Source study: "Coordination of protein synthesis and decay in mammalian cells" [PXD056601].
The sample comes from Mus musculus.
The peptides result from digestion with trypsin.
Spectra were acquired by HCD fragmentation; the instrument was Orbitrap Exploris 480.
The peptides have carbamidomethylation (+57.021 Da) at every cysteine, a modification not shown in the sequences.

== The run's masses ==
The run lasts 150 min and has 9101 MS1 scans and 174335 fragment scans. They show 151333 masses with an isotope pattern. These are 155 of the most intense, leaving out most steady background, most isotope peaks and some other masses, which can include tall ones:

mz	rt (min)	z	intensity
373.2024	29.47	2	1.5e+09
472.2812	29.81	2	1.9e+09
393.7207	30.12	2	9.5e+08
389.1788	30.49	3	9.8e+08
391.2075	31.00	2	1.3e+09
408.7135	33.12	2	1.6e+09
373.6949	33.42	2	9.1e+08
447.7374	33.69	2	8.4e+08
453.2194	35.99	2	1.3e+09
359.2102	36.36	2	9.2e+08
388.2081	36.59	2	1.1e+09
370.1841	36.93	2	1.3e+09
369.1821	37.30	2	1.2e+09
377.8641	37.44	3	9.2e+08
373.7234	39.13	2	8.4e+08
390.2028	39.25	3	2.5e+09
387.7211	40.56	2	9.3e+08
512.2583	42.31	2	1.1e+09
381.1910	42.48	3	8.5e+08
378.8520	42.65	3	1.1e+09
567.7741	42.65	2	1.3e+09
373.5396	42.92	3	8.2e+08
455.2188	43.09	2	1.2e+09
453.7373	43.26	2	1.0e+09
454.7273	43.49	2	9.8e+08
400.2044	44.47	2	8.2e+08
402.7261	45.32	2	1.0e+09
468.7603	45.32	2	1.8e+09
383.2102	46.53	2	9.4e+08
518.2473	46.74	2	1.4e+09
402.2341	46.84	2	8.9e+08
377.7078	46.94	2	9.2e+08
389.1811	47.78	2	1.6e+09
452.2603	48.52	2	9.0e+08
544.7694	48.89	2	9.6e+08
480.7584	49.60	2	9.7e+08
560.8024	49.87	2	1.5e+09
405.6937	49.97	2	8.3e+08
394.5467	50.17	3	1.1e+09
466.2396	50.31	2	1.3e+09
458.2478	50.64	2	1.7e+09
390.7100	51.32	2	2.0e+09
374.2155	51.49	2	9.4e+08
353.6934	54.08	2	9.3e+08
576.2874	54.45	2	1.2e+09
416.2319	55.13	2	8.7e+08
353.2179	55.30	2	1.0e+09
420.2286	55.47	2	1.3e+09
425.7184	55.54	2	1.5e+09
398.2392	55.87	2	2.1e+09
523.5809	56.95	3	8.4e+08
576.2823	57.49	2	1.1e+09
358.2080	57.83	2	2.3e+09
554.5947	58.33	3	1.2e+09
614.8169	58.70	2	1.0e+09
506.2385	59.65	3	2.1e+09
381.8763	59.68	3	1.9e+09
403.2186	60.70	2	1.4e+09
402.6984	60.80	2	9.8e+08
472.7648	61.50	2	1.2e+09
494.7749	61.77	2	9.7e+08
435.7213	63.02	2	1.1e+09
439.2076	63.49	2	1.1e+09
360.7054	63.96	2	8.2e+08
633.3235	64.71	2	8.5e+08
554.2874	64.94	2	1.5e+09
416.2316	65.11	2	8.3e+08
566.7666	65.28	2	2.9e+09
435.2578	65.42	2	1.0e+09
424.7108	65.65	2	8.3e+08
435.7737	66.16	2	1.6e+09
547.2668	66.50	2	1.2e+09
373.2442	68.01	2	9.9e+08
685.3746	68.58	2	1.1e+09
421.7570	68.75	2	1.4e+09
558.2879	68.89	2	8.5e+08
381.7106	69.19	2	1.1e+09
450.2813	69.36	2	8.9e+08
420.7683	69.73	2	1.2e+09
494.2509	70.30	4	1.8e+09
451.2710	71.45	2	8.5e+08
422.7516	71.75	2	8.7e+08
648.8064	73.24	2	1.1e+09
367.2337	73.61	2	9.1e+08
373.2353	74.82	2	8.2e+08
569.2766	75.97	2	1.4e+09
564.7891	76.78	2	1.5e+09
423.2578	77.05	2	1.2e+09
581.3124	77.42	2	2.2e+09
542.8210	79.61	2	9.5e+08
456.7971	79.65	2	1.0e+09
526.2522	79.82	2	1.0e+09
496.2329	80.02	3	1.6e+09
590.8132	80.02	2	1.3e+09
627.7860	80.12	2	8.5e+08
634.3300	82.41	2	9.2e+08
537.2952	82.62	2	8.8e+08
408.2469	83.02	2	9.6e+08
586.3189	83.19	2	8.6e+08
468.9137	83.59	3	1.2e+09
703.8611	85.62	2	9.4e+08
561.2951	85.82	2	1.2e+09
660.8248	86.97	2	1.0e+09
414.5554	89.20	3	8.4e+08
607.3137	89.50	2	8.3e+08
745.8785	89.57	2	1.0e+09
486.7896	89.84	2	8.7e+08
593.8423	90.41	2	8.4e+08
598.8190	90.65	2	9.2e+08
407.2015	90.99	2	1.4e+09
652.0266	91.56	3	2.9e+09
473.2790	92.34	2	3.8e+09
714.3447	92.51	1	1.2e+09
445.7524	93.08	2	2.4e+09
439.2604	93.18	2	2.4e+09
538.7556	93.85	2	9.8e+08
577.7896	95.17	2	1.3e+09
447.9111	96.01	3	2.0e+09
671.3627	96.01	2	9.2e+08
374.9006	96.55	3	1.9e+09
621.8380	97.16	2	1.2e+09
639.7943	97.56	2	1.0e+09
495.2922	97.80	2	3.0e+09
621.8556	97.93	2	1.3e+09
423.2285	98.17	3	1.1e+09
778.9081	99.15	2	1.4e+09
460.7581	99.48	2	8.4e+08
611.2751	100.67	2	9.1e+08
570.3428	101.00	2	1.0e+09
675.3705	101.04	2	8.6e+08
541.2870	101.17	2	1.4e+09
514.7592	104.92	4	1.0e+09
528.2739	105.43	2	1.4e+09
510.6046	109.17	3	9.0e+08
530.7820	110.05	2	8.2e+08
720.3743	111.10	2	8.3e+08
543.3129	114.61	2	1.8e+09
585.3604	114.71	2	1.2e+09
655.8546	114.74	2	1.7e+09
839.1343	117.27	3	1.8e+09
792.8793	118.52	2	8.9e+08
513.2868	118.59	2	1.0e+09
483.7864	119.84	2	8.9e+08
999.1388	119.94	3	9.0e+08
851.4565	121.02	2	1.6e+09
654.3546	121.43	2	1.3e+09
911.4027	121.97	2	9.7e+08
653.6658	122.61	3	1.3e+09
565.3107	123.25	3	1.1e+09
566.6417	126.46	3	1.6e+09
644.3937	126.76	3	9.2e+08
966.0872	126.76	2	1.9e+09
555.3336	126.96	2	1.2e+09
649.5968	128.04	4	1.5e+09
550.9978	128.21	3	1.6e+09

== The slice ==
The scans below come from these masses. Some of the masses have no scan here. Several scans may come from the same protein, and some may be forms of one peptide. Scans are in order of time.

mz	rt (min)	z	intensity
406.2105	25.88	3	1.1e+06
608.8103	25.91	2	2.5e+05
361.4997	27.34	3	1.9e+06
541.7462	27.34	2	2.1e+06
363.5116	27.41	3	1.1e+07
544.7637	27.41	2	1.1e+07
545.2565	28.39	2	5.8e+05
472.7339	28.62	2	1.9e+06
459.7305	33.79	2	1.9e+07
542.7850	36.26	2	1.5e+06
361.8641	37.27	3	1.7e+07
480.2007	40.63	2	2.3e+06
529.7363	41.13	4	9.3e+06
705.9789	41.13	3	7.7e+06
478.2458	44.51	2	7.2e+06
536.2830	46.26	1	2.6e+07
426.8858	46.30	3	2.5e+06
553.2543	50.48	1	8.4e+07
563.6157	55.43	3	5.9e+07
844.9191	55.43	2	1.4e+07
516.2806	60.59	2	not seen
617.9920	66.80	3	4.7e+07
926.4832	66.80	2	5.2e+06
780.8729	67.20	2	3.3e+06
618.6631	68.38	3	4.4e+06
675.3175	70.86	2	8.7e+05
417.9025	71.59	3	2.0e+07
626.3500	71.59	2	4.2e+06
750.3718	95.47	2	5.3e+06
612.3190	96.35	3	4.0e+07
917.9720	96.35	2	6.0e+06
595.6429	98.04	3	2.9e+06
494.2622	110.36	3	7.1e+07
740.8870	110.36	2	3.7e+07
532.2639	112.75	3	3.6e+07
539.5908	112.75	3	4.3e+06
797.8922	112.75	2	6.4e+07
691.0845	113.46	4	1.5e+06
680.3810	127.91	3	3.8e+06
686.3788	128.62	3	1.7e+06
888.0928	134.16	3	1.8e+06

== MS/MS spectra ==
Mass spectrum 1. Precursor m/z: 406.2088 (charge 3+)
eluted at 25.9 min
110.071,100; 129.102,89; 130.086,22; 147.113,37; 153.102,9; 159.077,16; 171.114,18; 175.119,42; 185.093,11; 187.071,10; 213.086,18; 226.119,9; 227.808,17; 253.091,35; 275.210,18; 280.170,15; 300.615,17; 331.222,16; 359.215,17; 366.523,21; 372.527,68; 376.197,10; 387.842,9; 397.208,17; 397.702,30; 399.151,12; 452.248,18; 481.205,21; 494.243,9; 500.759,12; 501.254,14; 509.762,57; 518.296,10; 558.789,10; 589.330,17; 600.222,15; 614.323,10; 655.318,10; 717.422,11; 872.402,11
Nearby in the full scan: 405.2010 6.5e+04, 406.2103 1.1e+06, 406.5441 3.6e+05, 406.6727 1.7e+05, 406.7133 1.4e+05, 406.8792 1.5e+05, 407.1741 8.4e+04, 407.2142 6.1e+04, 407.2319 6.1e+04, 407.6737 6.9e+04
Peptide call: TPDADKANEKK
Confidence: 99%
Close rivals: none in contention
From: Heat shock protein 105 kDa (Hsph1, Q61699)
Ion assignments: y(1) at 147.11; y(2) at 275.21; y(4) at 518.30; y(5) at 589.33; y(6) at 717.42; y(6)^2 at 359.22; y(8)^2 at 452.25; y(9)^2 at 509.76; y(10)^3 at 372.53; y(1)-H2O at 129.10; y(1)-NH3 at 130.09; y(9)-H2O^2 at 500.76; y(9)-NH3^2 at 501.25; a(2) at 171.11; internal PDAD at 399.15

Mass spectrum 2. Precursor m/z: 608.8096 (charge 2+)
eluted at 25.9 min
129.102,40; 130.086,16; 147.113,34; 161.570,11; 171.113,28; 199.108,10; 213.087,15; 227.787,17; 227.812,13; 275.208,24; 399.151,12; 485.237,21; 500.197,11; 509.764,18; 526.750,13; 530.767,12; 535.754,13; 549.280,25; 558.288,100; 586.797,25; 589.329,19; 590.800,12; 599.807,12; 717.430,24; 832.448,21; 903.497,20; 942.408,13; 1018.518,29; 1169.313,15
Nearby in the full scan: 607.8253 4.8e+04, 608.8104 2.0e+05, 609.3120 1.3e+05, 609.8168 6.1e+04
The same neutral mass as scan 1, at another charge and at about the same time. Recurring here: scan 1's y(1), y(2), y(5), y(6) and y(9)^2.
Peptide call: TPDADKANEKK
Confidence: 99%
Close rivals: none in contention
From: Heat shock protein 105 kDa (Hsph1, Q61699)
Ion assignments: y(1) at 147.11; y(2) at 275.21; y(5) at 589.33; y(6) at 717.43; y(7) at 832.45; y(8) at 903.50; y(9) at 1018.52; y(9)^2 at 509.76; y(10)^2 at 558.29; b(2) at 199.11; b(5) at 500.20; b(9) at 942.41; b(10)^2 at 535.75; y(1)-H2O at 129.10; y(1)-NH3 at 130.09; y(10)-H2O^2 at 549.28; b(10)-H2O^2 at 526.75; a(2) at 171.11; parent-H2O^2 at 599.81; internal PD at 213.09; internal PDAD at 399.15

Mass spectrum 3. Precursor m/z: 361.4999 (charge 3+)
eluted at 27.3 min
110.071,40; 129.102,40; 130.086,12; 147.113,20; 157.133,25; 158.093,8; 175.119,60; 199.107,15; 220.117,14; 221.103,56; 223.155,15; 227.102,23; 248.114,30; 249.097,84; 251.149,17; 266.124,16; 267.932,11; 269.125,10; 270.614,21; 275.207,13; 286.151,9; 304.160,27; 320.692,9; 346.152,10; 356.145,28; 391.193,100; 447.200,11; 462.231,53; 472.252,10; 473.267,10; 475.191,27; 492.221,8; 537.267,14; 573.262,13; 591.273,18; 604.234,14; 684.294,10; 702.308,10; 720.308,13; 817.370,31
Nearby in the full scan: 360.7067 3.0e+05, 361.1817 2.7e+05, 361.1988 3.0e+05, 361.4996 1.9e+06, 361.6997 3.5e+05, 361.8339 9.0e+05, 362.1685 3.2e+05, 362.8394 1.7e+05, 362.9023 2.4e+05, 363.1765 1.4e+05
Peptide call: QHPEEASER
Confidence: 99%
Close rivals: none in contention
From: Tight junction protein 1 (Tjp1, P39447)
Ion assignments: y(1) at 175.12; y(2) at 304.16; y(3) at 391.19; y(4) at 462.23; y(5) at 591.27; y(6) at 720.31; y(7) at 817.37; b(2) at 266.12; b(4) at 492.22; y(1)-NH3 at 158.09; y(2)-H2O at 286.15; y(5)-H2O at 573.26; y(6)-H2O at 702.31; b(2)-H2O at 248.11; b(2)-NH3 at 249.10; b(3)-NH3 at 346.15; b(4)-NH3 at 475.19; b(5)-NH3 at 604.23; internal PE-CO at 199.11; internal PE at 227.10; internal PEE at 356.15; imm H at 110.07

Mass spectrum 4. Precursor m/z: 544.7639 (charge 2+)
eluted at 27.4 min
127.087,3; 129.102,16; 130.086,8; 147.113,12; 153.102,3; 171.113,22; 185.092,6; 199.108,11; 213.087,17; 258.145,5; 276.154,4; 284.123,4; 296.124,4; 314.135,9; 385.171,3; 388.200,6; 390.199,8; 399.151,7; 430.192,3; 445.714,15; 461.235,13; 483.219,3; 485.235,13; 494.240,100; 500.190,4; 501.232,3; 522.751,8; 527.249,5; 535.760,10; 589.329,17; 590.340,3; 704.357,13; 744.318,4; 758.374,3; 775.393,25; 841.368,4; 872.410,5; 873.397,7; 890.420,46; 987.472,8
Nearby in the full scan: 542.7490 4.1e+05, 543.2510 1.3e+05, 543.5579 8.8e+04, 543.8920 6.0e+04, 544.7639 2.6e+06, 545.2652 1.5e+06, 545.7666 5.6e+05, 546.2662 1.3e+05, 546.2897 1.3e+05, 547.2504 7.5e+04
Compared with scan 1, this peptide measures about 128.09 Da lighter. Recurring here: scan 1's y(1). Moved by the same mass, divided by the ion's charge: that scan's y(4) to 390.20 (y(3) here), y(5) to 461.24 (y(4) here), y(6) to 589.33 (y(5) here), y(8)^2 to 388.20 (y(7)^2 here), y(9)^2 to 445.71 (y(8)^2 here).
Peptide call: TPDADKANEK
Confidence: 99%
Close rivals: none in contention
From: Heat shock protein 105 kDa (Hsph1, Q61699)
Ion assignments: y(1) at 147.11; y(2) at 276.15; y(3) at 390.20; y(4) at 461.24; y(5) at 589.33; y(6) at 704.36; y(7) at 775.39; y(7)^2 at 388.20; y(8) at 890.42; y(8)^2 at 445.71; y(9) at 987.47; y(9)^2 at 494.24; b(2) at 199.11; b(3) at 314.14; b(4) at 385.17; y(1)-H2O at 129.10; y(1)-NH3 at 130.09; y(2)-H2O at 258.15; y(7)-NH3 at 758.37; y(8)-H2O at 872.41; y(8)-NH3 at 873.40; y(9)-H2O^2 at 485.24; b(3)-H2O at 296.12; a(2) at 171.11; parent-H2O^2 at 535.76; internal PD-CO at 185.09; internal PD at 213.09; internal PDA at 284.12; internal PDAD at 399.15; internal DADK at 430.19; internal PDADK at 527.25

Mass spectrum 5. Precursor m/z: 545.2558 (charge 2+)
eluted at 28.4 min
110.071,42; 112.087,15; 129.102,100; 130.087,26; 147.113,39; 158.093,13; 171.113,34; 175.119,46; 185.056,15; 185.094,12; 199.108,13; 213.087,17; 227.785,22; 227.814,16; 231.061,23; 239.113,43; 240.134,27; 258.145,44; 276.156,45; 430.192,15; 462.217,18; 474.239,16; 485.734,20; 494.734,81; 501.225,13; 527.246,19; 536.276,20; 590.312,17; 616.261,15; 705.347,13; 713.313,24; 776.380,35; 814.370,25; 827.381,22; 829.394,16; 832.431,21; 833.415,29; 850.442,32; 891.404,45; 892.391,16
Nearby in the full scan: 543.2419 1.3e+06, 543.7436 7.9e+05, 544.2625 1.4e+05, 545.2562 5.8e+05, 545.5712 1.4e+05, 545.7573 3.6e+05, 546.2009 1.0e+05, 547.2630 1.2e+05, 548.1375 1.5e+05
Against scan 4, this peptide measures about 0.98 Da heavier. The peaks in common include that scan's b(2), y(1) and y(2). Moved by the same mass: scan 4's y(4) to 462.22, y(5) to 590.31, y(6) to 705.35, y(7) to 776.38, y(8) to 891.40.
Peptide call: TPDADKAN(deam)EK
Confidence: 99%
Close rivals: none in contention
From: Heat shock protein 105 kDa (Hsph1, Q61699)
Ion assignments: y(1) at 147.11; y(2) at 276.16; y(4) at 462.22; y(5) at 590.31; y(6) at 705.35; y(7) at 776.38; y(8) at 891.40; y(9)^2 at 494.73; b(2) at 199.11; y(1)-H2O at 129.10; y(1)-NH3 at 130.09; y(2)-H2O at 258.15; y(9)-H2O^2 at 485.73; a(2) at 171.11; internal PD-CO at 185.09; internal PD at 213.09; internal DADK at 430.19; internal PDADK at 527.25

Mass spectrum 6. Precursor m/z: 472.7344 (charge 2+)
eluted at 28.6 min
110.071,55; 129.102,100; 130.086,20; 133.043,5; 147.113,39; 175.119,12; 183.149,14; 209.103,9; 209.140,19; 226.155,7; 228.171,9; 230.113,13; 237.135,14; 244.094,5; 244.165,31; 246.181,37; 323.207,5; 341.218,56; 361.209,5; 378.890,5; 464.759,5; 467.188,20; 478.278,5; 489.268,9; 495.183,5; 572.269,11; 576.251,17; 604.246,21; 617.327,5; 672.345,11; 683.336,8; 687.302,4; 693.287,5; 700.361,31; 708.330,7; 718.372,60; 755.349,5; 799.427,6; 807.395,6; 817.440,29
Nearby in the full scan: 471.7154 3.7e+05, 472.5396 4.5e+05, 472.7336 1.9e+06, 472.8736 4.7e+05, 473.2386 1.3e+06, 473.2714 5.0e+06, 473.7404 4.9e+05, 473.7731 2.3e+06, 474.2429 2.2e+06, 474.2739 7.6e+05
Peptide call: HVDDHPPK
Confidence: 99%
Close rivals: none in contention
From: Tight junction protein 1 (Tjp1, P39447)
Ion assignments: y(1) at 147.11; y(2) at 244.17; y(3) at 341.22; y(4) at 478.28; y(6) at 708.33; y(7) at 807.40; b(2) at 237.14; b(4) at 467.19; b(5) at 604.25; y(1)-H2O at 129.10; y(1)-NH3 at 130.09; y(2)-H2O at 226.16; y(3)-H2O at 323.21; a(2) at 209.14; a(5) at 576.25; imm H at 110.07
Probably mixed in: KVTQQDVK/2 at m/z 473.27, with b(2) at 228.17; y(2) at 246.18; y(3) at 361.21; y(4) at 489.27; y(5) at 617.33; b(6) at 700.36; y(6) at 718.37; b(7) at 799.43; y(7) at 817.44

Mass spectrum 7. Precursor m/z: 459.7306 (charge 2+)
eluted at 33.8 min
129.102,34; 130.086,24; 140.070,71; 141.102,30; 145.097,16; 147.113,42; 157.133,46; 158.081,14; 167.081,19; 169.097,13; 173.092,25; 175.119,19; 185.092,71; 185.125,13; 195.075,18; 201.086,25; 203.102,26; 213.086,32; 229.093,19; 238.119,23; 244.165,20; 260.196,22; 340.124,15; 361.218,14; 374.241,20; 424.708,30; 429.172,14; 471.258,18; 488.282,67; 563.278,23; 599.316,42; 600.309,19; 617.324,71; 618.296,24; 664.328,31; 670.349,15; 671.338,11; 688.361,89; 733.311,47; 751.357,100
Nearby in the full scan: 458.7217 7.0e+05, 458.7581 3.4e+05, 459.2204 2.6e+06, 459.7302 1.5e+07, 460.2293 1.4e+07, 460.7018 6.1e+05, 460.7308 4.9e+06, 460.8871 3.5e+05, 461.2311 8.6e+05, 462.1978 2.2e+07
Peptide call: ETAENNLK
Confidence: 99%
Close rivals: none in contention
From: Heat shock protein 105 kDa (Hsph1, Q61699)
Ion assignments: y(1) at 147.11; y(2) at 260.20; y(3) at 374.24; y(4) at 488.28; y(5) at 617.32; y(6) at 688.36; y(1)-H2O at 129.10; y(1)-NH3 at 130.09; y(4)-NH3 at 471.26; y(5)-H2O at 599.32; y(6)-H2O at 670.35; y(6)-NH3 at 671.34; b(2)-H2O at 213.09; a(2) at 203.10; internal AENN at 429.17

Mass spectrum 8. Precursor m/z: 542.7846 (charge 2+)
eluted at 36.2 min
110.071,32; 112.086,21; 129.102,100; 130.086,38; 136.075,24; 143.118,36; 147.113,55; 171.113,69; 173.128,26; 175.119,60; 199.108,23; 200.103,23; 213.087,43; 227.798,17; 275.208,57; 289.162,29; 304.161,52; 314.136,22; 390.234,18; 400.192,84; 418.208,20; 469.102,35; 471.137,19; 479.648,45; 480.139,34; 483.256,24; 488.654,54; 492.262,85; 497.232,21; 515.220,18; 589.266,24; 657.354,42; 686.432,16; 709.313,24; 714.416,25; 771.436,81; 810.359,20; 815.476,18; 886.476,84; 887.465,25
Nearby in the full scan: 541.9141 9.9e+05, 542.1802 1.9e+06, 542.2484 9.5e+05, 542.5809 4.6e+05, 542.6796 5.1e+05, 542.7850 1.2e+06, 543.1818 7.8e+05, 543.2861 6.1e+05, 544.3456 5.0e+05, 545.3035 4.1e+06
Peptide call: TPN(deam)GPNIDKK
Confidence: 99%
Close rivals: none in contention
From: Heat shock protein 105 kDa (Hsph1, Q61699)
Ion assignments: y(1) at 147.11; y(2) at 275.21; y(3) at 390.23; y(6) at 714.42; y(7) at 771.44; y(9)^2 at 492.26; b(2) at 199.11; b(3) at 314.14; b(8) at 810.36; y(1)-H2O at 129.10; y(1)-NH3 at 130.09; y(9)-H2O^2 at 483.26; a(2) at 171.11

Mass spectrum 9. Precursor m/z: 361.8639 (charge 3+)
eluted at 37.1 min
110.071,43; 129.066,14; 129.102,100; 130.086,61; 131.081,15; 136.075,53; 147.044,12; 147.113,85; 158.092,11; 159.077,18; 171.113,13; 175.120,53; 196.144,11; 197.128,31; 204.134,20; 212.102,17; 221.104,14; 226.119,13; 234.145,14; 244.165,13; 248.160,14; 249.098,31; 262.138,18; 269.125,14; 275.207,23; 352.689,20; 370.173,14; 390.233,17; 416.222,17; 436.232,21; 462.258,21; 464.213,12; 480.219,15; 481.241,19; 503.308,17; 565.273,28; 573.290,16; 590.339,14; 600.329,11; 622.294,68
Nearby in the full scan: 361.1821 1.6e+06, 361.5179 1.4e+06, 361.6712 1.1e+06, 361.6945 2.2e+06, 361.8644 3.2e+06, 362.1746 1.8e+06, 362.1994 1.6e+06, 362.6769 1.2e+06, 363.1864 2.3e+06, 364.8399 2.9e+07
Against scan 8, the neutral mass is about 0.98 Da lighter. Recurring here: scan 8's y(1), y(2) and y(3).
Peptide call: TPNGPNIDKK
Confidence: 90%
Close rivals: none in contention
From: Heat shock protein 105 kDa (Hsph1, Q61699)
Ion assignments: y(1) at 147.11; y(2) at 275.21; y(3) at 390.23; b(4) at 370.17; y(1)-H2O at 129.10; y(1)-NH3 at 130.09; y(5)-NH3 at 600.33; a(2) at 171.11; internal PNG at 269.13; internal PNGPN at 480.22

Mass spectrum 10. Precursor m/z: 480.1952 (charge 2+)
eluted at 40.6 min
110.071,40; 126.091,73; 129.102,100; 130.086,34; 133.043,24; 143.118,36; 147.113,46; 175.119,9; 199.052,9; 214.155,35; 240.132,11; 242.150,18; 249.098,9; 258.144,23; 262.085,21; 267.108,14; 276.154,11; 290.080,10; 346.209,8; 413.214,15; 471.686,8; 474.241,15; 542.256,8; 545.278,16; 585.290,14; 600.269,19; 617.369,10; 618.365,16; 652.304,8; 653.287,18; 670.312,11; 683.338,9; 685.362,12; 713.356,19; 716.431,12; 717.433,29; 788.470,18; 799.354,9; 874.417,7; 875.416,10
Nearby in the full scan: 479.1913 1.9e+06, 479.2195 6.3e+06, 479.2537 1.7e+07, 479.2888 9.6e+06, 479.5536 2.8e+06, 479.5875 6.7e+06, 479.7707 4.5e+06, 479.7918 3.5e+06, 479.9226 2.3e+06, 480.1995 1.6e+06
Peptide call: CEQEHEK
Confidence: 99%
Close rivals: none in contention
From: Heat shock protein 105 kDa (Hsph1, Q61699)
Ion assignments: y(1) at 147.11; y(2) at 276.15; y(3) at 413.21; y(4) at 542.26; y(5) at 670.31; y(6) at 799.35; b(2) at 290.08; y(1)-H2O at 129.10; y(1)-NH3 at 130.09; y(2)-H2O at 258.14; y(5)-H2O at 652.30; y(5)-NH3 at 653.29; a(1) at 133.04; a(2) at 262.09; parent-NH3^2 at 471.69; imm H at 110.07

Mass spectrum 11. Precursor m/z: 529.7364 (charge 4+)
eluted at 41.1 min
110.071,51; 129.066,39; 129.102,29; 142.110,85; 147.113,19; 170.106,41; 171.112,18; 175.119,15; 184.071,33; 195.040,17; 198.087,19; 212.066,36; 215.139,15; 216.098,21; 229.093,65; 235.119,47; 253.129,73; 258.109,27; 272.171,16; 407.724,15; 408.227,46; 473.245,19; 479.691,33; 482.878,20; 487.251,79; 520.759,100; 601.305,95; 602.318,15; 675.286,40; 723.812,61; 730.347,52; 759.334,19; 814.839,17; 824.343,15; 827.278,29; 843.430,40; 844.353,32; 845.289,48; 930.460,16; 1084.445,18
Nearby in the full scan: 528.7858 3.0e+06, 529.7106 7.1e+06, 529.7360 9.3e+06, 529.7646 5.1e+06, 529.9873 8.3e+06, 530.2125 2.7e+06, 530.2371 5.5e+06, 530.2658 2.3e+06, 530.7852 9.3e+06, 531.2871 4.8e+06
Peptide call: NNLGAEAPHQNGECHPNEK
Confidence: 90%
Close rivals: none in contention
From: Heat shock protein 105 kDa (Hsph1, Q61699)
Ion assignments: y(1) at 147.11; y(4) at 487.25; y(9) at 1084.45; y(11)^2 at 675.29; y(12)^2 at 723.81; y(12)^3 at 482.88; y(13)^2 at 759.33; b(2) at 229.09; y(1)-H2O at 129.10; y(14)-H2O^2 at 814.84; b(2)-NH3 at 212.07; internal GAE at 258.11; imm H at 110.07

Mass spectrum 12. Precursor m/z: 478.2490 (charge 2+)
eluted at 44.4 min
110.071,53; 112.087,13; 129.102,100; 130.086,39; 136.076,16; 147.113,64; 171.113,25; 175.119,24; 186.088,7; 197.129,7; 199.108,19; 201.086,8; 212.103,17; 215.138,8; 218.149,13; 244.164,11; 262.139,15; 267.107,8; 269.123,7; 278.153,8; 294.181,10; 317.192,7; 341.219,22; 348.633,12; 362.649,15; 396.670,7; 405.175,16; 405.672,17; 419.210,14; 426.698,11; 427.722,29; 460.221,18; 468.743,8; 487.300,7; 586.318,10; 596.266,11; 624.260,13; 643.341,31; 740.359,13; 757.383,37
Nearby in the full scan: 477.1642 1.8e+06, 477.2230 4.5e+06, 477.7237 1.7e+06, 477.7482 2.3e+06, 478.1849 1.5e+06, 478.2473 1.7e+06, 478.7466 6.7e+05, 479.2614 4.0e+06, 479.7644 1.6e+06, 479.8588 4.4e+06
Relative to scan 8, this peptide measures about 129.07 Da lighter. The peaks in common include that scan's b(2) and y(1). Moved by the same mass, divided by the ion's charge: that scan's y(9)^2 to 427.72 (y(8)^2 here).
Peptide call: TPNGPNIDK
Confidence: 90%
Close rivals: none in contention
From: Heat shock protein 105 kDa (Hsph1, Q61699)
Ion assignments: y(1) at 147.11; y(2) at 262.14; y(5) at 586.32; y(6) at 643.34; y(7) at 757.38; y(8)^2 at 427.72; b(2) at 199.11; y(1)-H2O at 129.10; y(1)-NH3 at 130.09; y(7)-NH3 at 740.36; y(8)-NH3^2 at 419.21; a(2) at 171.11; internal PNG at 269.12

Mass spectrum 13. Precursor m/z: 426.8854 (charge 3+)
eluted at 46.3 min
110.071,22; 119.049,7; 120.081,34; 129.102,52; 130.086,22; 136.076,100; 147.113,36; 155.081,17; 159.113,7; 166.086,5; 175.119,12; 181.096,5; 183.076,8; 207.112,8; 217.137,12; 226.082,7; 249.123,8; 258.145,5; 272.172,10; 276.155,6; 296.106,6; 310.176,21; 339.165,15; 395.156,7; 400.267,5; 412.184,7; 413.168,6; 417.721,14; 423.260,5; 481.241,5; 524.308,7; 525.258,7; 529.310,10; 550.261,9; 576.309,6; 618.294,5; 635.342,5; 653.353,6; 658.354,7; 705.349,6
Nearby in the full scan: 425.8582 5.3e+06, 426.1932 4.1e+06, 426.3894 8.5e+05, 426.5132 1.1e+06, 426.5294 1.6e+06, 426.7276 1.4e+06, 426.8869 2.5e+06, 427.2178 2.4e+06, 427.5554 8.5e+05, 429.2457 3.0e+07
Peptide call: QD(-h2o)LPNAEEKPR
Confidence: 35%
Close rivals: none in contention
From: Heat shock protein 105 kDa (Hsph1, Q61699), if the peptide is right
Ion assignments: y(1) at 175.12; y(2) at 272.17; y(3) at 400.27; y(4) at 529.31; y(5) at 658.35; b(2) at 226.08; b(3) at 339.17; b(5) at 550.26

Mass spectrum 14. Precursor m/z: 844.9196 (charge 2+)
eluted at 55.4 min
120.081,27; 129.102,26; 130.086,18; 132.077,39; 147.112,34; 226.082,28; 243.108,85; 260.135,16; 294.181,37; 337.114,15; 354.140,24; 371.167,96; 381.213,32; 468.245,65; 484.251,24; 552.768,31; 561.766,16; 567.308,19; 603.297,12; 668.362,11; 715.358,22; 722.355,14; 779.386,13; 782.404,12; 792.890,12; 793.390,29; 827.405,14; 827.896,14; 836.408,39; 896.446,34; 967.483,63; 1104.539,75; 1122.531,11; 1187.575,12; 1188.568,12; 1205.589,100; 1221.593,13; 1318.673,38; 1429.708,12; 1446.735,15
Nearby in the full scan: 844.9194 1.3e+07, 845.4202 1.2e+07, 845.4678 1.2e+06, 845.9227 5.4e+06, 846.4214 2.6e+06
Peptide call: NQQITHANNTVSSFK
Confidence: 99%
Close rivals: none in contention
From: Heat shock protein 105 kDa (Hsph1, Q61699)
Ion assignments: y(1) at 147.11; y(2) at 294.18; y(3) at 381.21; y(4) at 468.25; y(5) at 567.31; y(6) at 668.36; y(7) at 782.40; y(8) at 896.45; y(9) at 967.48; y(10) at 1104.54; y(11) at 1205.59; y(11)^2 at 603.30; y(12) at 1318.67; y(13) at 1446.74; b(2) at 243.11; b(3) at 371.17; b(4) at 484.25; b(6) at 722.36; b(7) at 793.39; b(10) at 1122.53; b(10)^2 at 561.77; b(11) at 1221.59; y(1)-H2O at 129.10; y(1)-NH3 at 130.09; y(11)-H2O at 1187.58; y(11)-NH3 at 1188.57; y(13)-NH3 at 1429.71; y(13)-NH3^2 at 715.36; y(14)-NH3^2 at 779.39; b(2)-NH3 at 226.08; b(3)-NH3 at 354.14; parent-NH3^2 at 836.41; imm F at 120.08

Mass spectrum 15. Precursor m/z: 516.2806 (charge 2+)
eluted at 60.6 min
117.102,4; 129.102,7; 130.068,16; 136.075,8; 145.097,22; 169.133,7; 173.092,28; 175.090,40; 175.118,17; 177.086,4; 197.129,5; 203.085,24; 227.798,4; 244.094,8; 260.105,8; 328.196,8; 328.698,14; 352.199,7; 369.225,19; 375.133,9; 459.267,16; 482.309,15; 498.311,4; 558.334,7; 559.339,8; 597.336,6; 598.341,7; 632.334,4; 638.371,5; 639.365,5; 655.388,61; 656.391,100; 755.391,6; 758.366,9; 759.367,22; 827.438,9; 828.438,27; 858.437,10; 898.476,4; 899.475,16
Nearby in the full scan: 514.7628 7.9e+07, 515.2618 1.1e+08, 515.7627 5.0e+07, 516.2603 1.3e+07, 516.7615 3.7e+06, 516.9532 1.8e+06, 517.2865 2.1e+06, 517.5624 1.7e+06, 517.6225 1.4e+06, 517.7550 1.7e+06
Peptide call: not identified

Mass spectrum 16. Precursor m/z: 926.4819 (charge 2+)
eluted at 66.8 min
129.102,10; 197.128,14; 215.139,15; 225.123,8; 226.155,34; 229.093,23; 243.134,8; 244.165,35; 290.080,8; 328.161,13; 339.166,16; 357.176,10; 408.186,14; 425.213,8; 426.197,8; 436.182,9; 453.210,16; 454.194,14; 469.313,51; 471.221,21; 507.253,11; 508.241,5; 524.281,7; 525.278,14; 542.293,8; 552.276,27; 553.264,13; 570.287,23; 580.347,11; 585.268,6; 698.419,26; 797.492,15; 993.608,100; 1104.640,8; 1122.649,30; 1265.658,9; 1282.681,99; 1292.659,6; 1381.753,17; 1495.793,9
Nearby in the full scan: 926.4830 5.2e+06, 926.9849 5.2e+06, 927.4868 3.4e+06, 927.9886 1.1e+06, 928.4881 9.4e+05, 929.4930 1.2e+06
Peptide call: ELNNVCEPVVTQPKPK
Confidence: 99%
Close rivals: none in contention
From: Heat shock protein 105 kDa (Hsph1, Q61699)
Ion assignments: y(2) at 244.17; y(4) at 469.31; y(6) at 698.42; y(7) at 797.49; y(9) at 993.61; y(10) at 1122.65; y(11) at 1282.68; y(12) at 1381.75; y(13) at 1495.79; b(2) at 243.13; b(3) at 357.18; b(4) at 471.22; b(5) at 570.29; y(1)-H2O at 129.10; y(2)-H2O at 226.16; y(5)-NH3 at 580.35; y(10)-H2O at 1104.64; y(11)-NH3 at 1265.66; b(2)-H2O at 225.12; b(3)-H2O at 339.17; b(4)-H2O at 453.21; b(4)-NH3 at 454.19; b(5)-H2O at 552.28; b(5)-NH3 at 553.26; a(2) at 215.14; a(5) at 542.29; internal PV at 197.13; internal NN at 229.09; internal CE at 290.08; internal NNV at 328.16

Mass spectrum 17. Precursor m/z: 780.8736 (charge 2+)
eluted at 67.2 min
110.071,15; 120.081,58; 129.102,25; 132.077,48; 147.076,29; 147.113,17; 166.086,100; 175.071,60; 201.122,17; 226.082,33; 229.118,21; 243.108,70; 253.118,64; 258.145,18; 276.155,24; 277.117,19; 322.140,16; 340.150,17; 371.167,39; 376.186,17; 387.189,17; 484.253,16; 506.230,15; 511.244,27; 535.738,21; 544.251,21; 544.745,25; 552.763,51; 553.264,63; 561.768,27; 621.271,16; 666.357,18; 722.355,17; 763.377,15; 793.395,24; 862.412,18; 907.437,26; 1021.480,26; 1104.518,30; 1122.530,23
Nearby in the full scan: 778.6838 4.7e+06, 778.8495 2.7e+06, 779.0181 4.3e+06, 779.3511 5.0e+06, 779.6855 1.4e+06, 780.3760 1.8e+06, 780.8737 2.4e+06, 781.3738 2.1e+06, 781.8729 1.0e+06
Compared with scan 14, the neutral mass is about 128.09 Da lighter. Shared peaks include that scan's b(2), b(3), b(4), b(6), b(7), b(10) and b(10)^2. Shifted by that mass: that scan's y(2) to 166.09 (y(1) here), y(3) to 253.12 (y(2) here), y(4) to 340.15 (y(3) here).
Peptide call: NQQITHANNTVSSF
Confidence: 99%
Close rivals: none in contention
From: Heat shock protein 105 kDa (Hsph1, Q61699)
Ion assignments: y(1) at 166.09; y(2) at 253.12; y(3) at 340.15; b(2) at 243.11; b(3) at 371.17; b(4) at 484.25; b(6) at 722.36; b(7) at 793.40; b(8) at 907.44; b(9) at 1021.48; b(9)^2 at 511.24; b(10) at 1122.53; b(10)^2 at 561.77; y(3)-H2O at 322.14; b(2)-NH3 at 226.08; b(10)-H2O at 1104.52; b(10)-H2O^2 at 552.76; internal SS-CO at 147.08; internal SS at 175.07; internal TV at 201.12; imm H at 110.07; imm F at 120.08; b(10)-H2O^2 isotope at 553.26

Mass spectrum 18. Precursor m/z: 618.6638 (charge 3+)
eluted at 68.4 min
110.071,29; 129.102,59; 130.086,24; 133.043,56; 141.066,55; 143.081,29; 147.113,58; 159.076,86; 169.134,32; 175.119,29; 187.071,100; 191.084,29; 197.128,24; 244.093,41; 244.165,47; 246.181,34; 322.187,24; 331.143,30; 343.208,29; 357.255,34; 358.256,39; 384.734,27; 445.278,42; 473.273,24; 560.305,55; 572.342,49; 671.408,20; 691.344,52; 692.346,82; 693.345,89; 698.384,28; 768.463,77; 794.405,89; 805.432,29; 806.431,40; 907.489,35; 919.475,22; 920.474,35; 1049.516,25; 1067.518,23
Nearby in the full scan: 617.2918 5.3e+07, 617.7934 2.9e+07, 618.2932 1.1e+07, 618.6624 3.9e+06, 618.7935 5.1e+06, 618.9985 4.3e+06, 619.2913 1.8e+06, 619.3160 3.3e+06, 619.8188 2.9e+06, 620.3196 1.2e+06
Peptide call: VKELNNVCEPVVTQPK
Confidence: 90%
Close rivals: none in contention
From: Heat shock protein 105 kDa (Hsph1, Q61699)
Ion assignments: y(1) at 147.11; y(2) at 244.17; y(4) at 473.27; y(5) at 572.34; y(6) at 671.41; y(7) at 768.46; y(7)^2 at 384.73; b(6) at 698.38; y(1)-H2O at 129.10; y(1)-NH3 at 130.09; imm C(cam) at 133.04

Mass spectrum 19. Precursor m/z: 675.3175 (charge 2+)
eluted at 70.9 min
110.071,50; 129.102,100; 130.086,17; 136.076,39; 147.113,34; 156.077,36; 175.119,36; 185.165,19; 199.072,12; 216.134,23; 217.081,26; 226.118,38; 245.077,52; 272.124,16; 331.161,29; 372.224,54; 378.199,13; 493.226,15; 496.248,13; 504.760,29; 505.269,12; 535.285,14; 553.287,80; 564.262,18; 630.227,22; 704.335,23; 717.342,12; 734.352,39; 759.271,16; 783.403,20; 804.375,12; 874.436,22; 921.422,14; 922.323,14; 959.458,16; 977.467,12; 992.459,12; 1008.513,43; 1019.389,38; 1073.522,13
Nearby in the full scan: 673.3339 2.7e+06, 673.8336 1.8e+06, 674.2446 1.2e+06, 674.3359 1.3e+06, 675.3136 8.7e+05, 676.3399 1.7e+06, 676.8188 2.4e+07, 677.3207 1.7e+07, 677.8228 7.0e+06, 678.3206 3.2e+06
Peptide call: EDPPQTFYPQK
Confidence: 90%
Close rivals: none in contention
From: Tight junction protein 1 (Tjp1, P39447)
Ion assignments: y(1) at 147.11; y(3) at 372.22; y(4) at 535.29; y(6) at 783.40; y(8) at 1008.51; y(8)^2 at 504.76; y(9)^2 at 553.29; b(2) at 245.08; y(1)-H2O at 129.10; y(1)-NH3 at 130.09; y(8)-NH3^2 at 496.25; a(2) at 217.08; internal PPQTFY at 734.35; imm Y at 136.08

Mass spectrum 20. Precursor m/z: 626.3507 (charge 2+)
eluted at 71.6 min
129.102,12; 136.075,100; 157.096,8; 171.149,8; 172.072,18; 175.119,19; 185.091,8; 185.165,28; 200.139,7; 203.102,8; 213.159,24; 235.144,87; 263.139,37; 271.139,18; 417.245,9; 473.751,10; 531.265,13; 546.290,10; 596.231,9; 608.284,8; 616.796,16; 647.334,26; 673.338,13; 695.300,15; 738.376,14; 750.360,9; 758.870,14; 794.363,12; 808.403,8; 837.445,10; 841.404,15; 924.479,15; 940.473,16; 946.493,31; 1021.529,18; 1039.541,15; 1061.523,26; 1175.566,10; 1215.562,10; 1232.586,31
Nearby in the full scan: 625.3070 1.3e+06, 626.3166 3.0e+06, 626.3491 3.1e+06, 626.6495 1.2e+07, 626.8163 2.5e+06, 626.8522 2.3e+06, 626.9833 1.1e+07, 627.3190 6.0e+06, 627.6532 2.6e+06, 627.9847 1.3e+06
Peptide call: LVVVDEHDVVK
Confidence: 90%
Close rivals: none in contention
From: 5'-AMP-activated protein kinase subunit gamma-1 (Prkag1, O54950)
Ion assignments: y(7) at 841.40; y(8) at 940.47; y(9) at 1039.54; b(2) at 213.16; y(1)-H2O at 129.10; y(9)-H2O at 1021.53; a(2) at 185.17

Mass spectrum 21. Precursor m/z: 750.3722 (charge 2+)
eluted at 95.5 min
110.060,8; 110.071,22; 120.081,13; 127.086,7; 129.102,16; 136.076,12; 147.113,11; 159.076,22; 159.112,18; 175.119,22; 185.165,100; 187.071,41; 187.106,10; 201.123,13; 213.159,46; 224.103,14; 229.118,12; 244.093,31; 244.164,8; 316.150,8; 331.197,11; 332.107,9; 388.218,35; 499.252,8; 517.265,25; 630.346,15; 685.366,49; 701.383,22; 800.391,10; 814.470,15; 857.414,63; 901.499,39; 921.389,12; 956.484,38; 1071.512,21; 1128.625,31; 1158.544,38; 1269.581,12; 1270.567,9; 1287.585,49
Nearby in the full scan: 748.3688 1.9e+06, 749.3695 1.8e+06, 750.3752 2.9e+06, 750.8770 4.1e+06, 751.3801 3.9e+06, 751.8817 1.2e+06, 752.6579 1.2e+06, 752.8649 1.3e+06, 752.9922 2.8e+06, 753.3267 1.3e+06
Peptide call: IVESDVGDSFYIR
Confidence: 99%
Close rivals: none in contention
From: Tight junction protein 1 (Tjp1, P39447)
Ion assignments: y(1) at 175.12; y(5) at 685.37; y(6) at 800.39; y(7) at 857.41; y(8) at 956.48; y(9) at 1071.51; y(10) at 1158.54; y(11) at 1287.59; b(2) at 213.16; y(11)-H2O at 1269.58; y(11)-NH3 at 1270.57; a(2) at 185.17; internal VE-CO at 201.12; internal VE at 229.12; internal VES at 316.15; internal ESD at 332.11; imm F at 120.08; imm Y at 136.08
Probably mixed in: DAGEGGLSLAIEGPSK/2 at m/z 750.88, with y(1) at 147.11; b(2) at 187.07; b(3) at 244.09; y(3) at 331.20; y(4) at 388.22; y(5) at 517.27; y(6) at 630.35; y(7) at 701.38; y(8) at 814.47; y(9) at 901.50; y(12) at 1128.63

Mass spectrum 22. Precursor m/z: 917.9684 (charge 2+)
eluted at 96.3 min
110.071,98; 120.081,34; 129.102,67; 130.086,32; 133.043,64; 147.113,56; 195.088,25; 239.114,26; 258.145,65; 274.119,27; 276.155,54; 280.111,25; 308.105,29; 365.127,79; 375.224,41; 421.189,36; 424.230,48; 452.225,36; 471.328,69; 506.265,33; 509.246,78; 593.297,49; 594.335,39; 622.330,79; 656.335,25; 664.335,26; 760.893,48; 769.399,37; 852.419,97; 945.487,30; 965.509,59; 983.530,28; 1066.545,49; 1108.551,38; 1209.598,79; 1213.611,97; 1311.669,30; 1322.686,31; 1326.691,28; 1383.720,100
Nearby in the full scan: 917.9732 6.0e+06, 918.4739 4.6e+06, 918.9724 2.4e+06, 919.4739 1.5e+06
Peptide call: VNTHGIFTISTASMVEK
Confidence: 99%
Close rivals: none in contention
From: Heat shock protein 105 kDa (Hsph1, Q61699)
Ion assignments: y(1) at 147.11; y(2) at 276.16; y(3) at 375.22; y(4) at 506.27; y(5) at 593.30; y(6) at 664.34; y(8) at 852.42; y(10) at 1066.55; y(11) at 1213.61; y(12) at 1326.69; y(13) at 1383.72; y(14)^2 at 760.89; b(4) at 452.23; b(5) at 509.25; b(6) at 622.33; b(7) at 769.40; b(9) at 983.53; y(1)-H2O at 129.10; y(1)-NH3 at 130.09; y(2)-H2O at 258.15; b(13)-H2O at 1311.67; b(13)-H2O^2 at 656.34; a(4) at 424.23; a(6) at 594.34; internal HG at 195.09; internal TH at 239.11; imm H at 110.07; imm F at 120.08
Probably mixed in: GFCFITYTDEEPVKK/2 at m/z 917.43, with b(3) at 365.13; y(4) at 471.33; y(8) at 945.49; y(9) at 1108.55; y(10) at 1209.60; y(11) at 1322.69

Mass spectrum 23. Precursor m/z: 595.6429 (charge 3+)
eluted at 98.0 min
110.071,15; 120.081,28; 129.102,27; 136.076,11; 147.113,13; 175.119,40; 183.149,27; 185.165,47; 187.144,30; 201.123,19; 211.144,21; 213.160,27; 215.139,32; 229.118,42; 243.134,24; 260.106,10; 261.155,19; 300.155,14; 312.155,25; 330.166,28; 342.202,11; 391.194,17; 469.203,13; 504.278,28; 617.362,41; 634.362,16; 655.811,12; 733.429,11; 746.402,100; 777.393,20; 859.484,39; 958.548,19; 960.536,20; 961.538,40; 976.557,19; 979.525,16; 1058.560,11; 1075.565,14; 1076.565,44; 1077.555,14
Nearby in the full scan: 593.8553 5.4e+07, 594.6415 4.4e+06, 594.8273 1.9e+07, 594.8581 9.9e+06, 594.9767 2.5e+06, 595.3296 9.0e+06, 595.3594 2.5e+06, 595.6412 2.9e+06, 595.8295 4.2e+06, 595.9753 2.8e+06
Peptide call: MQPDQQVVINCAIIR
Confidence: 90%
Close rivals: none in contention
From: Vasodilator-stimulated phosphoprotein (Vasp, P70460)
Ion assignments: y(1) at 175.12; y(6) at 746.40; y(7) at 859.48; y(8) at 958.55; b(2) at 260.11; internal QPDQ at 469.20
Probably mixed in: IDTIEIITDR/2 at m/z 594.83, with b(2) at 229.12; b(3) at 330.17; y(3) at 391.19; y(4) at 504.28; y(5) at 617.36; y(8) at 960.54; y(9) at 1075.57

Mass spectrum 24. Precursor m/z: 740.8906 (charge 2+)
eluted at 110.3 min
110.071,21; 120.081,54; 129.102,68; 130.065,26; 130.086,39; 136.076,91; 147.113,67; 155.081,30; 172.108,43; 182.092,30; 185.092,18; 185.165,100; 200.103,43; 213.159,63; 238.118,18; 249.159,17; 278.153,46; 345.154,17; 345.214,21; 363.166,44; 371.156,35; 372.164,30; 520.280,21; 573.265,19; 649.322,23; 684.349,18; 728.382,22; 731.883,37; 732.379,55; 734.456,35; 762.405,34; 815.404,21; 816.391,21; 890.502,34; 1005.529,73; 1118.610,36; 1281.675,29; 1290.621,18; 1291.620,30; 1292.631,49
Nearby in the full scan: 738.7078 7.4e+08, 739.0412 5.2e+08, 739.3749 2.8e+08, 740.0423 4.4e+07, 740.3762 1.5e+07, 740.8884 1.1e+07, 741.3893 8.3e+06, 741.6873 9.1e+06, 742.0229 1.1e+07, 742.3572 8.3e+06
Peptide call: QAYIDKLEELMK
Confidence: 99%
Close rivals: none in contention
From: Heat shock protein 105 kDa (Hsph1, Q61699)
Ion assignments: y(1) at 147.11; y(2) at 278.15; y(4) at 520.28; y(5) at 649.32; y(6) at 762.41; y(7) at 890.50; y(8) at 1005.53; y(9) at 1118.61; y(10) at 1281.68; b(2) at 200.10; b(3) at 363.17; y(1)-H2O at 129.10; y(1)-NH3 at 130.09; b(2)-H2O at 182.09; b(3)-H2O at 345.15; b(5)-H2O at 573.27; a(2) at 172.11; parent-H2O^2 at 731.88; parent-NH3^2 at 732.38; imm Y at 136.08

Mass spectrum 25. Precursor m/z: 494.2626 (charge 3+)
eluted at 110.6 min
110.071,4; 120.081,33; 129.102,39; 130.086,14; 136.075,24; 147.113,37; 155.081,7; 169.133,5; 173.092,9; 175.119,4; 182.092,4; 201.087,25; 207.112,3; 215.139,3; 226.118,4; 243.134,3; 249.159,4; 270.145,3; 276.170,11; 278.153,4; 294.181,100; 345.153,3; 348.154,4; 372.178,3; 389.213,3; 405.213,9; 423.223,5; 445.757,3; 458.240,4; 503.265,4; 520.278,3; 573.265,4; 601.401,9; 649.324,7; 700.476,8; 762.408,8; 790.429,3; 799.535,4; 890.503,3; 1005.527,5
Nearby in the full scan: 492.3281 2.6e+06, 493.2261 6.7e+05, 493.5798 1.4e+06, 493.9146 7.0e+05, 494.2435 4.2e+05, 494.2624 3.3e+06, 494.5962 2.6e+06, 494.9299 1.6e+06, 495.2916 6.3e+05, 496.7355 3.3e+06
Same neutral mass as scan 24, in a different charge state and at about the same time. Recurring here: scan 24's y(1), y(2), y(4), y(5), y(6), y(7) and y(8).
Peptide call: QAYIDKLEELMK
Confidence: 99%
Close rivals: none in contention
From: Heat shock protein 105 kDa (Hsph1, Q61699)
Ion assignments: y(1) at 147.11; y(2) at 278.15; y(4) at 520.28; y(5) at 649.32; y(6) at 762.41; y(7) at 890.50; y(7)^2 at 445.76; y(8) at 1005.53; y(8)^2 at 503.27; y(1)-H2O at 129.10; y(1)-NH3 at 130.09; b(2)-H2O at 182.09; b(3)-H2O at 345.15; b(4)-H2O at 458.24; b(5)-H2O at 573.27; internal LEE at 372.18; imm Y at 136.08

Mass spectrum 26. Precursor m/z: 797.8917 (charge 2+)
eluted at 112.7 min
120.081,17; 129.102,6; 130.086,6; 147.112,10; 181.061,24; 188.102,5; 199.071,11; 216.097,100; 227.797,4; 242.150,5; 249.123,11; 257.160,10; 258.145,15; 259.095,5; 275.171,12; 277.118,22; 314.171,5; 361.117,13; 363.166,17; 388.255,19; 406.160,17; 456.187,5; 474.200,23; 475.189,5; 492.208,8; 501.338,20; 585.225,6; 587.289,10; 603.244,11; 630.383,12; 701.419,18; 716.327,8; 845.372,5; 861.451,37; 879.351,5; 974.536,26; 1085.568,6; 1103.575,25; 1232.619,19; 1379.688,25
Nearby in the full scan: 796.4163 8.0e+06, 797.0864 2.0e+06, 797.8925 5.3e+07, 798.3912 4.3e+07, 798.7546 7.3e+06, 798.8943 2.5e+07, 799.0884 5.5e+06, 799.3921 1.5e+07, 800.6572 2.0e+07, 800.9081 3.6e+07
Peptide call: SQFEELCAELLQK
Confidence: 99%
Close rivals: none in contention
From: Heat shock protein 105 kDa (Hsph1, Q61699)
Ion assignments: y(1) at 147.11; y(2) at 275.17; y(3) at 388.26; y(4) at 501.34; y(5) at 630.38; y(6) at 701.42; y(7) at 861.45; y(8) at 974.54; y(9) at 1103.58; y(10) at 1232.62; y(11) at 1379.69; b(2) at 216.10; b(3) at 363.17; b(4) at 492.21; y(1)-H2O at 129.10; y(1)-NH3 at 130.09; y(2)-H2O at 257.16; y(2)-NH3 at 258.15; y(9)-H2O at 1085.57; b(2)-NH3 at 199.07; b(4)-H2O at 474.20; b(5)-H2O at 603.24; b(6)-H2O at 716.33; a(2) at 188.10; internal LQ at 242.15; internal FE-CO at 249.12; internal FE at 277.12; internal AEL at 314.17; internal CAE at 361.12; internal FEE at 406.16; imm F at 120.08

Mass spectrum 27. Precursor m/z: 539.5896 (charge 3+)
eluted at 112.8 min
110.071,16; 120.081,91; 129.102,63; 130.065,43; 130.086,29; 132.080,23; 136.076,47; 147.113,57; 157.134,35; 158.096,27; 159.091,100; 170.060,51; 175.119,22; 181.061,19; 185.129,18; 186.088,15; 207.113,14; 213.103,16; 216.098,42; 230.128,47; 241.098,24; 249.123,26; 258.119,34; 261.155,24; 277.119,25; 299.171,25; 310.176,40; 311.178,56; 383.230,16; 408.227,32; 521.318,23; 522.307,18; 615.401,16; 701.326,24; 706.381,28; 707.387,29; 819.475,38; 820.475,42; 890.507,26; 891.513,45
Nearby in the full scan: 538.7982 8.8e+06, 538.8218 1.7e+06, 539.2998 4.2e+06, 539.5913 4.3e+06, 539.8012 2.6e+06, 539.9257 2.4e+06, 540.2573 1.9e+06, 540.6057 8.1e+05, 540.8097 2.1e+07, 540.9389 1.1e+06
Peptide call: unassigned

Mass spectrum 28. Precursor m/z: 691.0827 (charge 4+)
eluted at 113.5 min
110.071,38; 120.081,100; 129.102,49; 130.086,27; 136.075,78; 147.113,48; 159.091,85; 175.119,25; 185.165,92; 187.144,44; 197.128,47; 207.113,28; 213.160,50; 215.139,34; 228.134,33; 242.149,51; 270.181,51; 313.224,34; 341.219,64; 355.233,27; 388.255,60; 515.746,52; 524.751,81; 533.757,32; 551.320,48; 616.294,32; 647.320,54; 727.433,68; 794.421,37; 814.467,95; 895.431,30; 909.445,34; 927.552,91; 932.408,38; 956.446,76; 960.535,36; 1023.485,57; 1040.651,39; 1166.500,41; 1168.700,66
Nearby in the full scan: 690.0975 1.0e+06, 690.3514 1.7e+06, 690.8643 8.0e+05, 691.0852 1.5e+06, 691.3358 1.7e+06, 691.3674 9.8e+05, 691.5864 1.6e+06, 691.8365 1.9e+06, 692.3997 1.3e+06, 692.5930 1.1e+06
Peptide call: NNHHLFTTTINLNSMNDGWYGALK
Confidence: 90%
Close rivals: none in contention
From: Tight junction protein 1 (Tjp1, P39447)
Ion assignments: y(1) at 147.11; y(4) at 388.26; y(5) at 551.32; y(7) at 794.42; y(8) at 909.45; y(9) at 1023.49; b(5) at 616.29; b(9)^2 at 533.76; b(11)^2 at 647.32; y(1)-H2O at 129.10; y(1)-NH3 at 130.09; y(3)-H2O at 313.22; b(9)-H2O^2 at 524.75; internal GAL at 242.15; internal INL at 341.22; imm H at 110.07; imm F at 120.08; imm Y at 136.08; imm W at 159.09

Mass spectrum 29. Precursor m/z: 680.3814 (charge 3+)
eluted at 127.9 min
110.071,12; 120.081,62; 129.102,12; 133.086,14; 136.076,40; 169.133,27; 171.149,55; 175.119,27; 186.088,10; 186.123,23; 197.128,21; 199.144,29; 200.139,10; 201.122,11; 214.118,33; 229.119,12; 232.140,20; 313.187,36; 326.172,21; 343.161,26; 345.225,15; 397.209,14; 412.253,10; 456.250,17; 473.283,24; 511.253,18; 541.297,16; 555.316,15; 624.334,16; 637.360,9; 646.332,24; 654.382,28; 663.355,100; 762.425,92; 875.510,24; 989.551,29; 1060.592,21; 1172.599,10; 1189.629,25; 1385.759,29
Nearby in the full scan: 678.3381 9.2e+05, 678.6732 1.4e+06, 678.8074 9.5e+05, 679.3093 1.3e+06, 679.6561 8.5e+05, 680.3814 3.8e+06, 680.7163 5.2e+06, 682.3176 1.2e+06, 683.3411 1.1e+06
Peptide call: VVNVELPVEANLVW(kyn)QLGR
Confidence: 90%
Close rivals: none in contention
From: Heat shock protein 105 kDa (Hsph1, Q61699)
Ion assignments: y(1) at 175.12; y(2) at 232.14; y(3) at 345.23; y(4) at 473.28; y(5) at 663.36; y(6) at 762.43; y(7) at 875.51; y(8) at 989.55; y(9) at 1060.59; y(10) at 1189.63; y(12) at 1385.76; b(2) at 199.14; b(3) at 313.19; b(4) at 412.25; b(5) at 541.30; b(6) at 654.38; y(5)-NH3 at 646.33; y(10)-NH3 at 1172.60; b(6)-NH3 at 637.36; a(2) at 171.15; internal PV-CO at 169.13; internal AN at 186.09; internal VN-CO at 186.12; internal PV at 197.13; internal VE-CO at 201.12; internal VN at 214.12; internal VE at 229.12; internal PVE at 326.17; internal NVE at 343.16; internal PVEA at 397.21; internal PVEAN at 511.25; internal PVEANL at 624.33

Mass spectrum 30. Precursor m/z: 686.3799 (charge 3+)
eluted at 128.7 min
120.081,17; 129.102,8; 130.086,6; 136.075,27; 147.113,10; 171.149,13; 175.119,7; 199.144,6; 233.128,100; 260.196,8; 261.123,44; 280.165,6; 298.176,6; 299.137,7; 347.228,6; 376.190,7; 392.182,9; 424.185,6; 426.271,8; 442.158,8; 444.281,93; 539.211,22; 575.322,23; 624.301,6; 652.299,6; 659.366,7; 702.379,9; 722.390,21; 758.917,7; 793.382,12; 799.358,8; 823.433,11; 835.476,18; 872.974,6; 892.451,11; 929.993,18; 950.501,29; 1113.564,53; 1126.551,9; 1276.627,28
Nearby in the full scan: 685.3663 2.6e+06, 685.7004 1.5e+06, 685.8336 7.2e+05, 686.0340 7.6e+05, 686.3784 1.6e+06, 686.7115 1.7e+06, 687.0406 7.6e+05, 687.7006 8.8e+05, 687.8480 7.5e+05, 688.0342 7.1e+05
Peptide call: VVNVELPVEANLVWQLGR + a sodium ion in place of a proton (+21.982 Da) (site open)
Confidence: 40%
Close rivals: none in contention
From: Heat shock protein 105 kDa (Hsph1, Q61699), if the peptide is right
Ion assignments: y(1) at 175.12; y(5) at 659.37; y(12)^2 at 702.38; y(13)^2 at 758.92; y(14)^2 at 823.43; y(15)^2 at 872.97; y(16)^2 at 929.99; b(2) at 199.14; a(2) at 171.15

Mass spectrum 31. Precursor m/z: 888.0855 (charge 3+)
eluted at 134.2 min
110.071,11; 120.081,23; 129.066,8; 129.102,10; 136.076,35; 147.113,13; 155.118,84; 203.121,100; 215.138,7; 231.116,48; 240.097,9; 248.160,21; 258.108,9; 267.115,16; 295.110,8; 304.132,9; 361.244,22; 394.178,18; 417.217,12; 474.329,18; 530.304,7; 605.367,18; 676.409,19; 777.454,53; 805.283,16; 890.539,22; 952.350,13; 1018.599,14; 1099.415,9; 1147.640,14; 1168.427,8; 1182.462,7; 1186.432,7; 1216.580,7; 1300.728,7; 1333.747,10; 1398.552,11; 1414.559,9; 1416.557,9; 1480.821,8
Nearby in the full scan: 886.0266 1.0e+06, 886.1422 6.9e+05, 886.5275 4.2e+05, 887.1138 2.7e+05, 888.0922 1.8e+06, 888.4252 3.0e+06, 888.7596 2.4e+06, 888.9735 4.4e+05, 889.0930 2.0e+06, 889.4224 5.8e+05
Peptide call: VMYMDEEHFFSVEQITAMLLTK
Confidence: 90%
Close rivals: none in contention
From: Heat shock protein 105 kDa (Hsph1, Q61699)
Ion assignments: y(1) at 147.11; y(2) at 248.16; y(3) at 361.24; y(4) at 474.33; y(5) at 605.37; y(6) at 676.41; y(7) at 777.45; y(8) at 890.54; y(9) at 1018.60; y(10) at 1147.64; y(12) at 1333.75; y(13) at 1480.82; y(20)^2 at 1216.58; b(2) at 231.12; b(3) at 394.18; b(9) at 1182.46; b(11) at 1416.56; y(1)-H2O at 129.10; b(11)-H2O at 1398.55; a(2) at 203.12; internal IT at 215.14; internal EQ-H2O at 240.10; internal EQ at 258.11; internal MY-CO at 267.12; internal MY at 295.11; internal TAM at 304.13; internal ITAM at 417.22; imm H at 110.07; imm F at 120.08; imm Y at 136.08

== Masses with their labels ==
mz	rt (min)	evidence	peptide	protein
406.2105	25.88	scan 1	TPDADKANEKK	Hsph1
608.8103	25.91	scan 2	TPDADKANEKK	Hsph1
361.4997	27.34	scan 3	QHPEEASER	Tjp1
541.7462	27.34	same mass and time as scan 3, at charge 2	QHPEEASER	Tjp1
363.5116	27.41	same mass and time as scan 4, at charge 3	TPDADKANEK	Hsph1
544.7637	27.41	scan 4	TPDADKANEK	Hsph1
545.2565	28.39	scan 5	TPDADKAN(deam)EK	Hsph1
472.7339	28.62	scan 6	HVDDHPPK	Tjp1
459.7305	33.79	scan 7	ETAENNLK	Hsph1
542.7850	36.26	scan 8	TPN(deam)GPNIDKK	Hsph1
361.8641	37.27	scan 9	TPNGPNIDKK	Hsph1
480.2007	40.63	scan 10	CEQEHEK	Hsph1
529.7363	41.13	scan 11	NNLGAEAPHQNGECHPNEK	Hsph1
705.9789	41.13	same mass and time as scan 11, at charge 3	NNLGAEAPHQNGECHPNEK	Hsph1
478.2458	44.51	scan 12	TPNGPNIDK	Hsph1
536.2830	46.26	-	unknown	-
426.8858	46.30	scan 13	QD(-h2o)LPNAEEKPR (only a guess)	Hsph1, if the peptide is right
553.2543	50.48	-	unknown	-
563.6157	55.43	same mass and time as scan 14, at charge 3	NQQITHANNTVSSFK	Hsph1
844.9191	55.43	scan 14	NQQITHANNTVSSFK	Hsph1
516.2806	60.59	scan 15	unknown	-
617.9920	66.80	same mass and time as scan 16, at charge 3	ELNNVCEPVVTQPKPK	Hsph1
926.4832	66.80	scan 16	ELNNVCEPVVTQPKPK	Hsph1
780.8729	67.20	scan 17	NQQITHANNTVSSF	Hsph1
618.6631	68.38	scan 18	VKELNNVCEPVVTQPK	Hsph1
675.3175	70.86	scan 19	EDPPQTFYPQK	Tjp1
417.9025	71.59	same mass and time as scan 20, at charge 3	LVVVDEHDVVK	Prkag1
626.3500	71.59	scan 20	LVVVDEHDVVK	Prkag1
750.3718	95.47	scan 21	IVESDVGDSFYIR	Tjp1
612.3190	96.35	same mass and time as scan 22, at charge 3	VNTHGIFTISTASMVEK	Hsph1
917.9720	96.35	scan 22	VNTHGIFTISTASMVEK	Hsph1
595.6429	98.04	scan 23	MQPDQQVVINCAIIR	Vasp
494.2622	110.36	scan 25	QAYIDKLEELMK	Hsph1
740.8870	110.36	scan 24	QAYIDKLEELMK	Hsph1
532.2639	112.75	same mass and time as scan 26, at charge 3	SQFEELCAELLQK	Hsph1
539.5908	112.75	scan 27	unknown	-
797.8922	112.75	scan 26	SQFEELCAELLQK	Hsph1
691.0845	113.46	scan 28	NNHHLFTTTINLNSMNDGWYGALK	Tjp1
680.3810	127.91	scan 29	VVNVELPVEANLVW(kyn)QLGR	Hsph1
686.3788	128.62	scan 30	VVNVELPVEANLVWQLGR and a sodium ion in place of a proton (+21.982 Da), position not fixed by the fragments (only a guess)	Hsph1, if the peptide is right
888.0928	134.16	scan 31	VMYMDEEHFFSVEQITAMLLTK	Hsph1

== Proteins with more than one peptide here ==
- Scans 1, 2, 4, 5, 7, 8, 9, 10, 11, 12, 14, 16, 17, 18, 22, 24, 25, 26, 29 and 31: 16 peptides of Heat shock protein 105 kDa (Hsph1, Q61699). These scans cover residues 54-68, 103-124, 127-134, 304-316, 484-500, 568-578, 592-609, 659-665, 687-698, 790-807, 816-825 and 832-850 of its 858 residues. Scans 13 and 30 may belong here too.
- Scans 3, 6, 19, 21 and 28: 5 peptides of Tight junction protein 1 (Tjp1, P39447). These scans cover residues 358-365, 510-522, 764-787, 1117-1125 and 1489-1499 of its 1745 residues.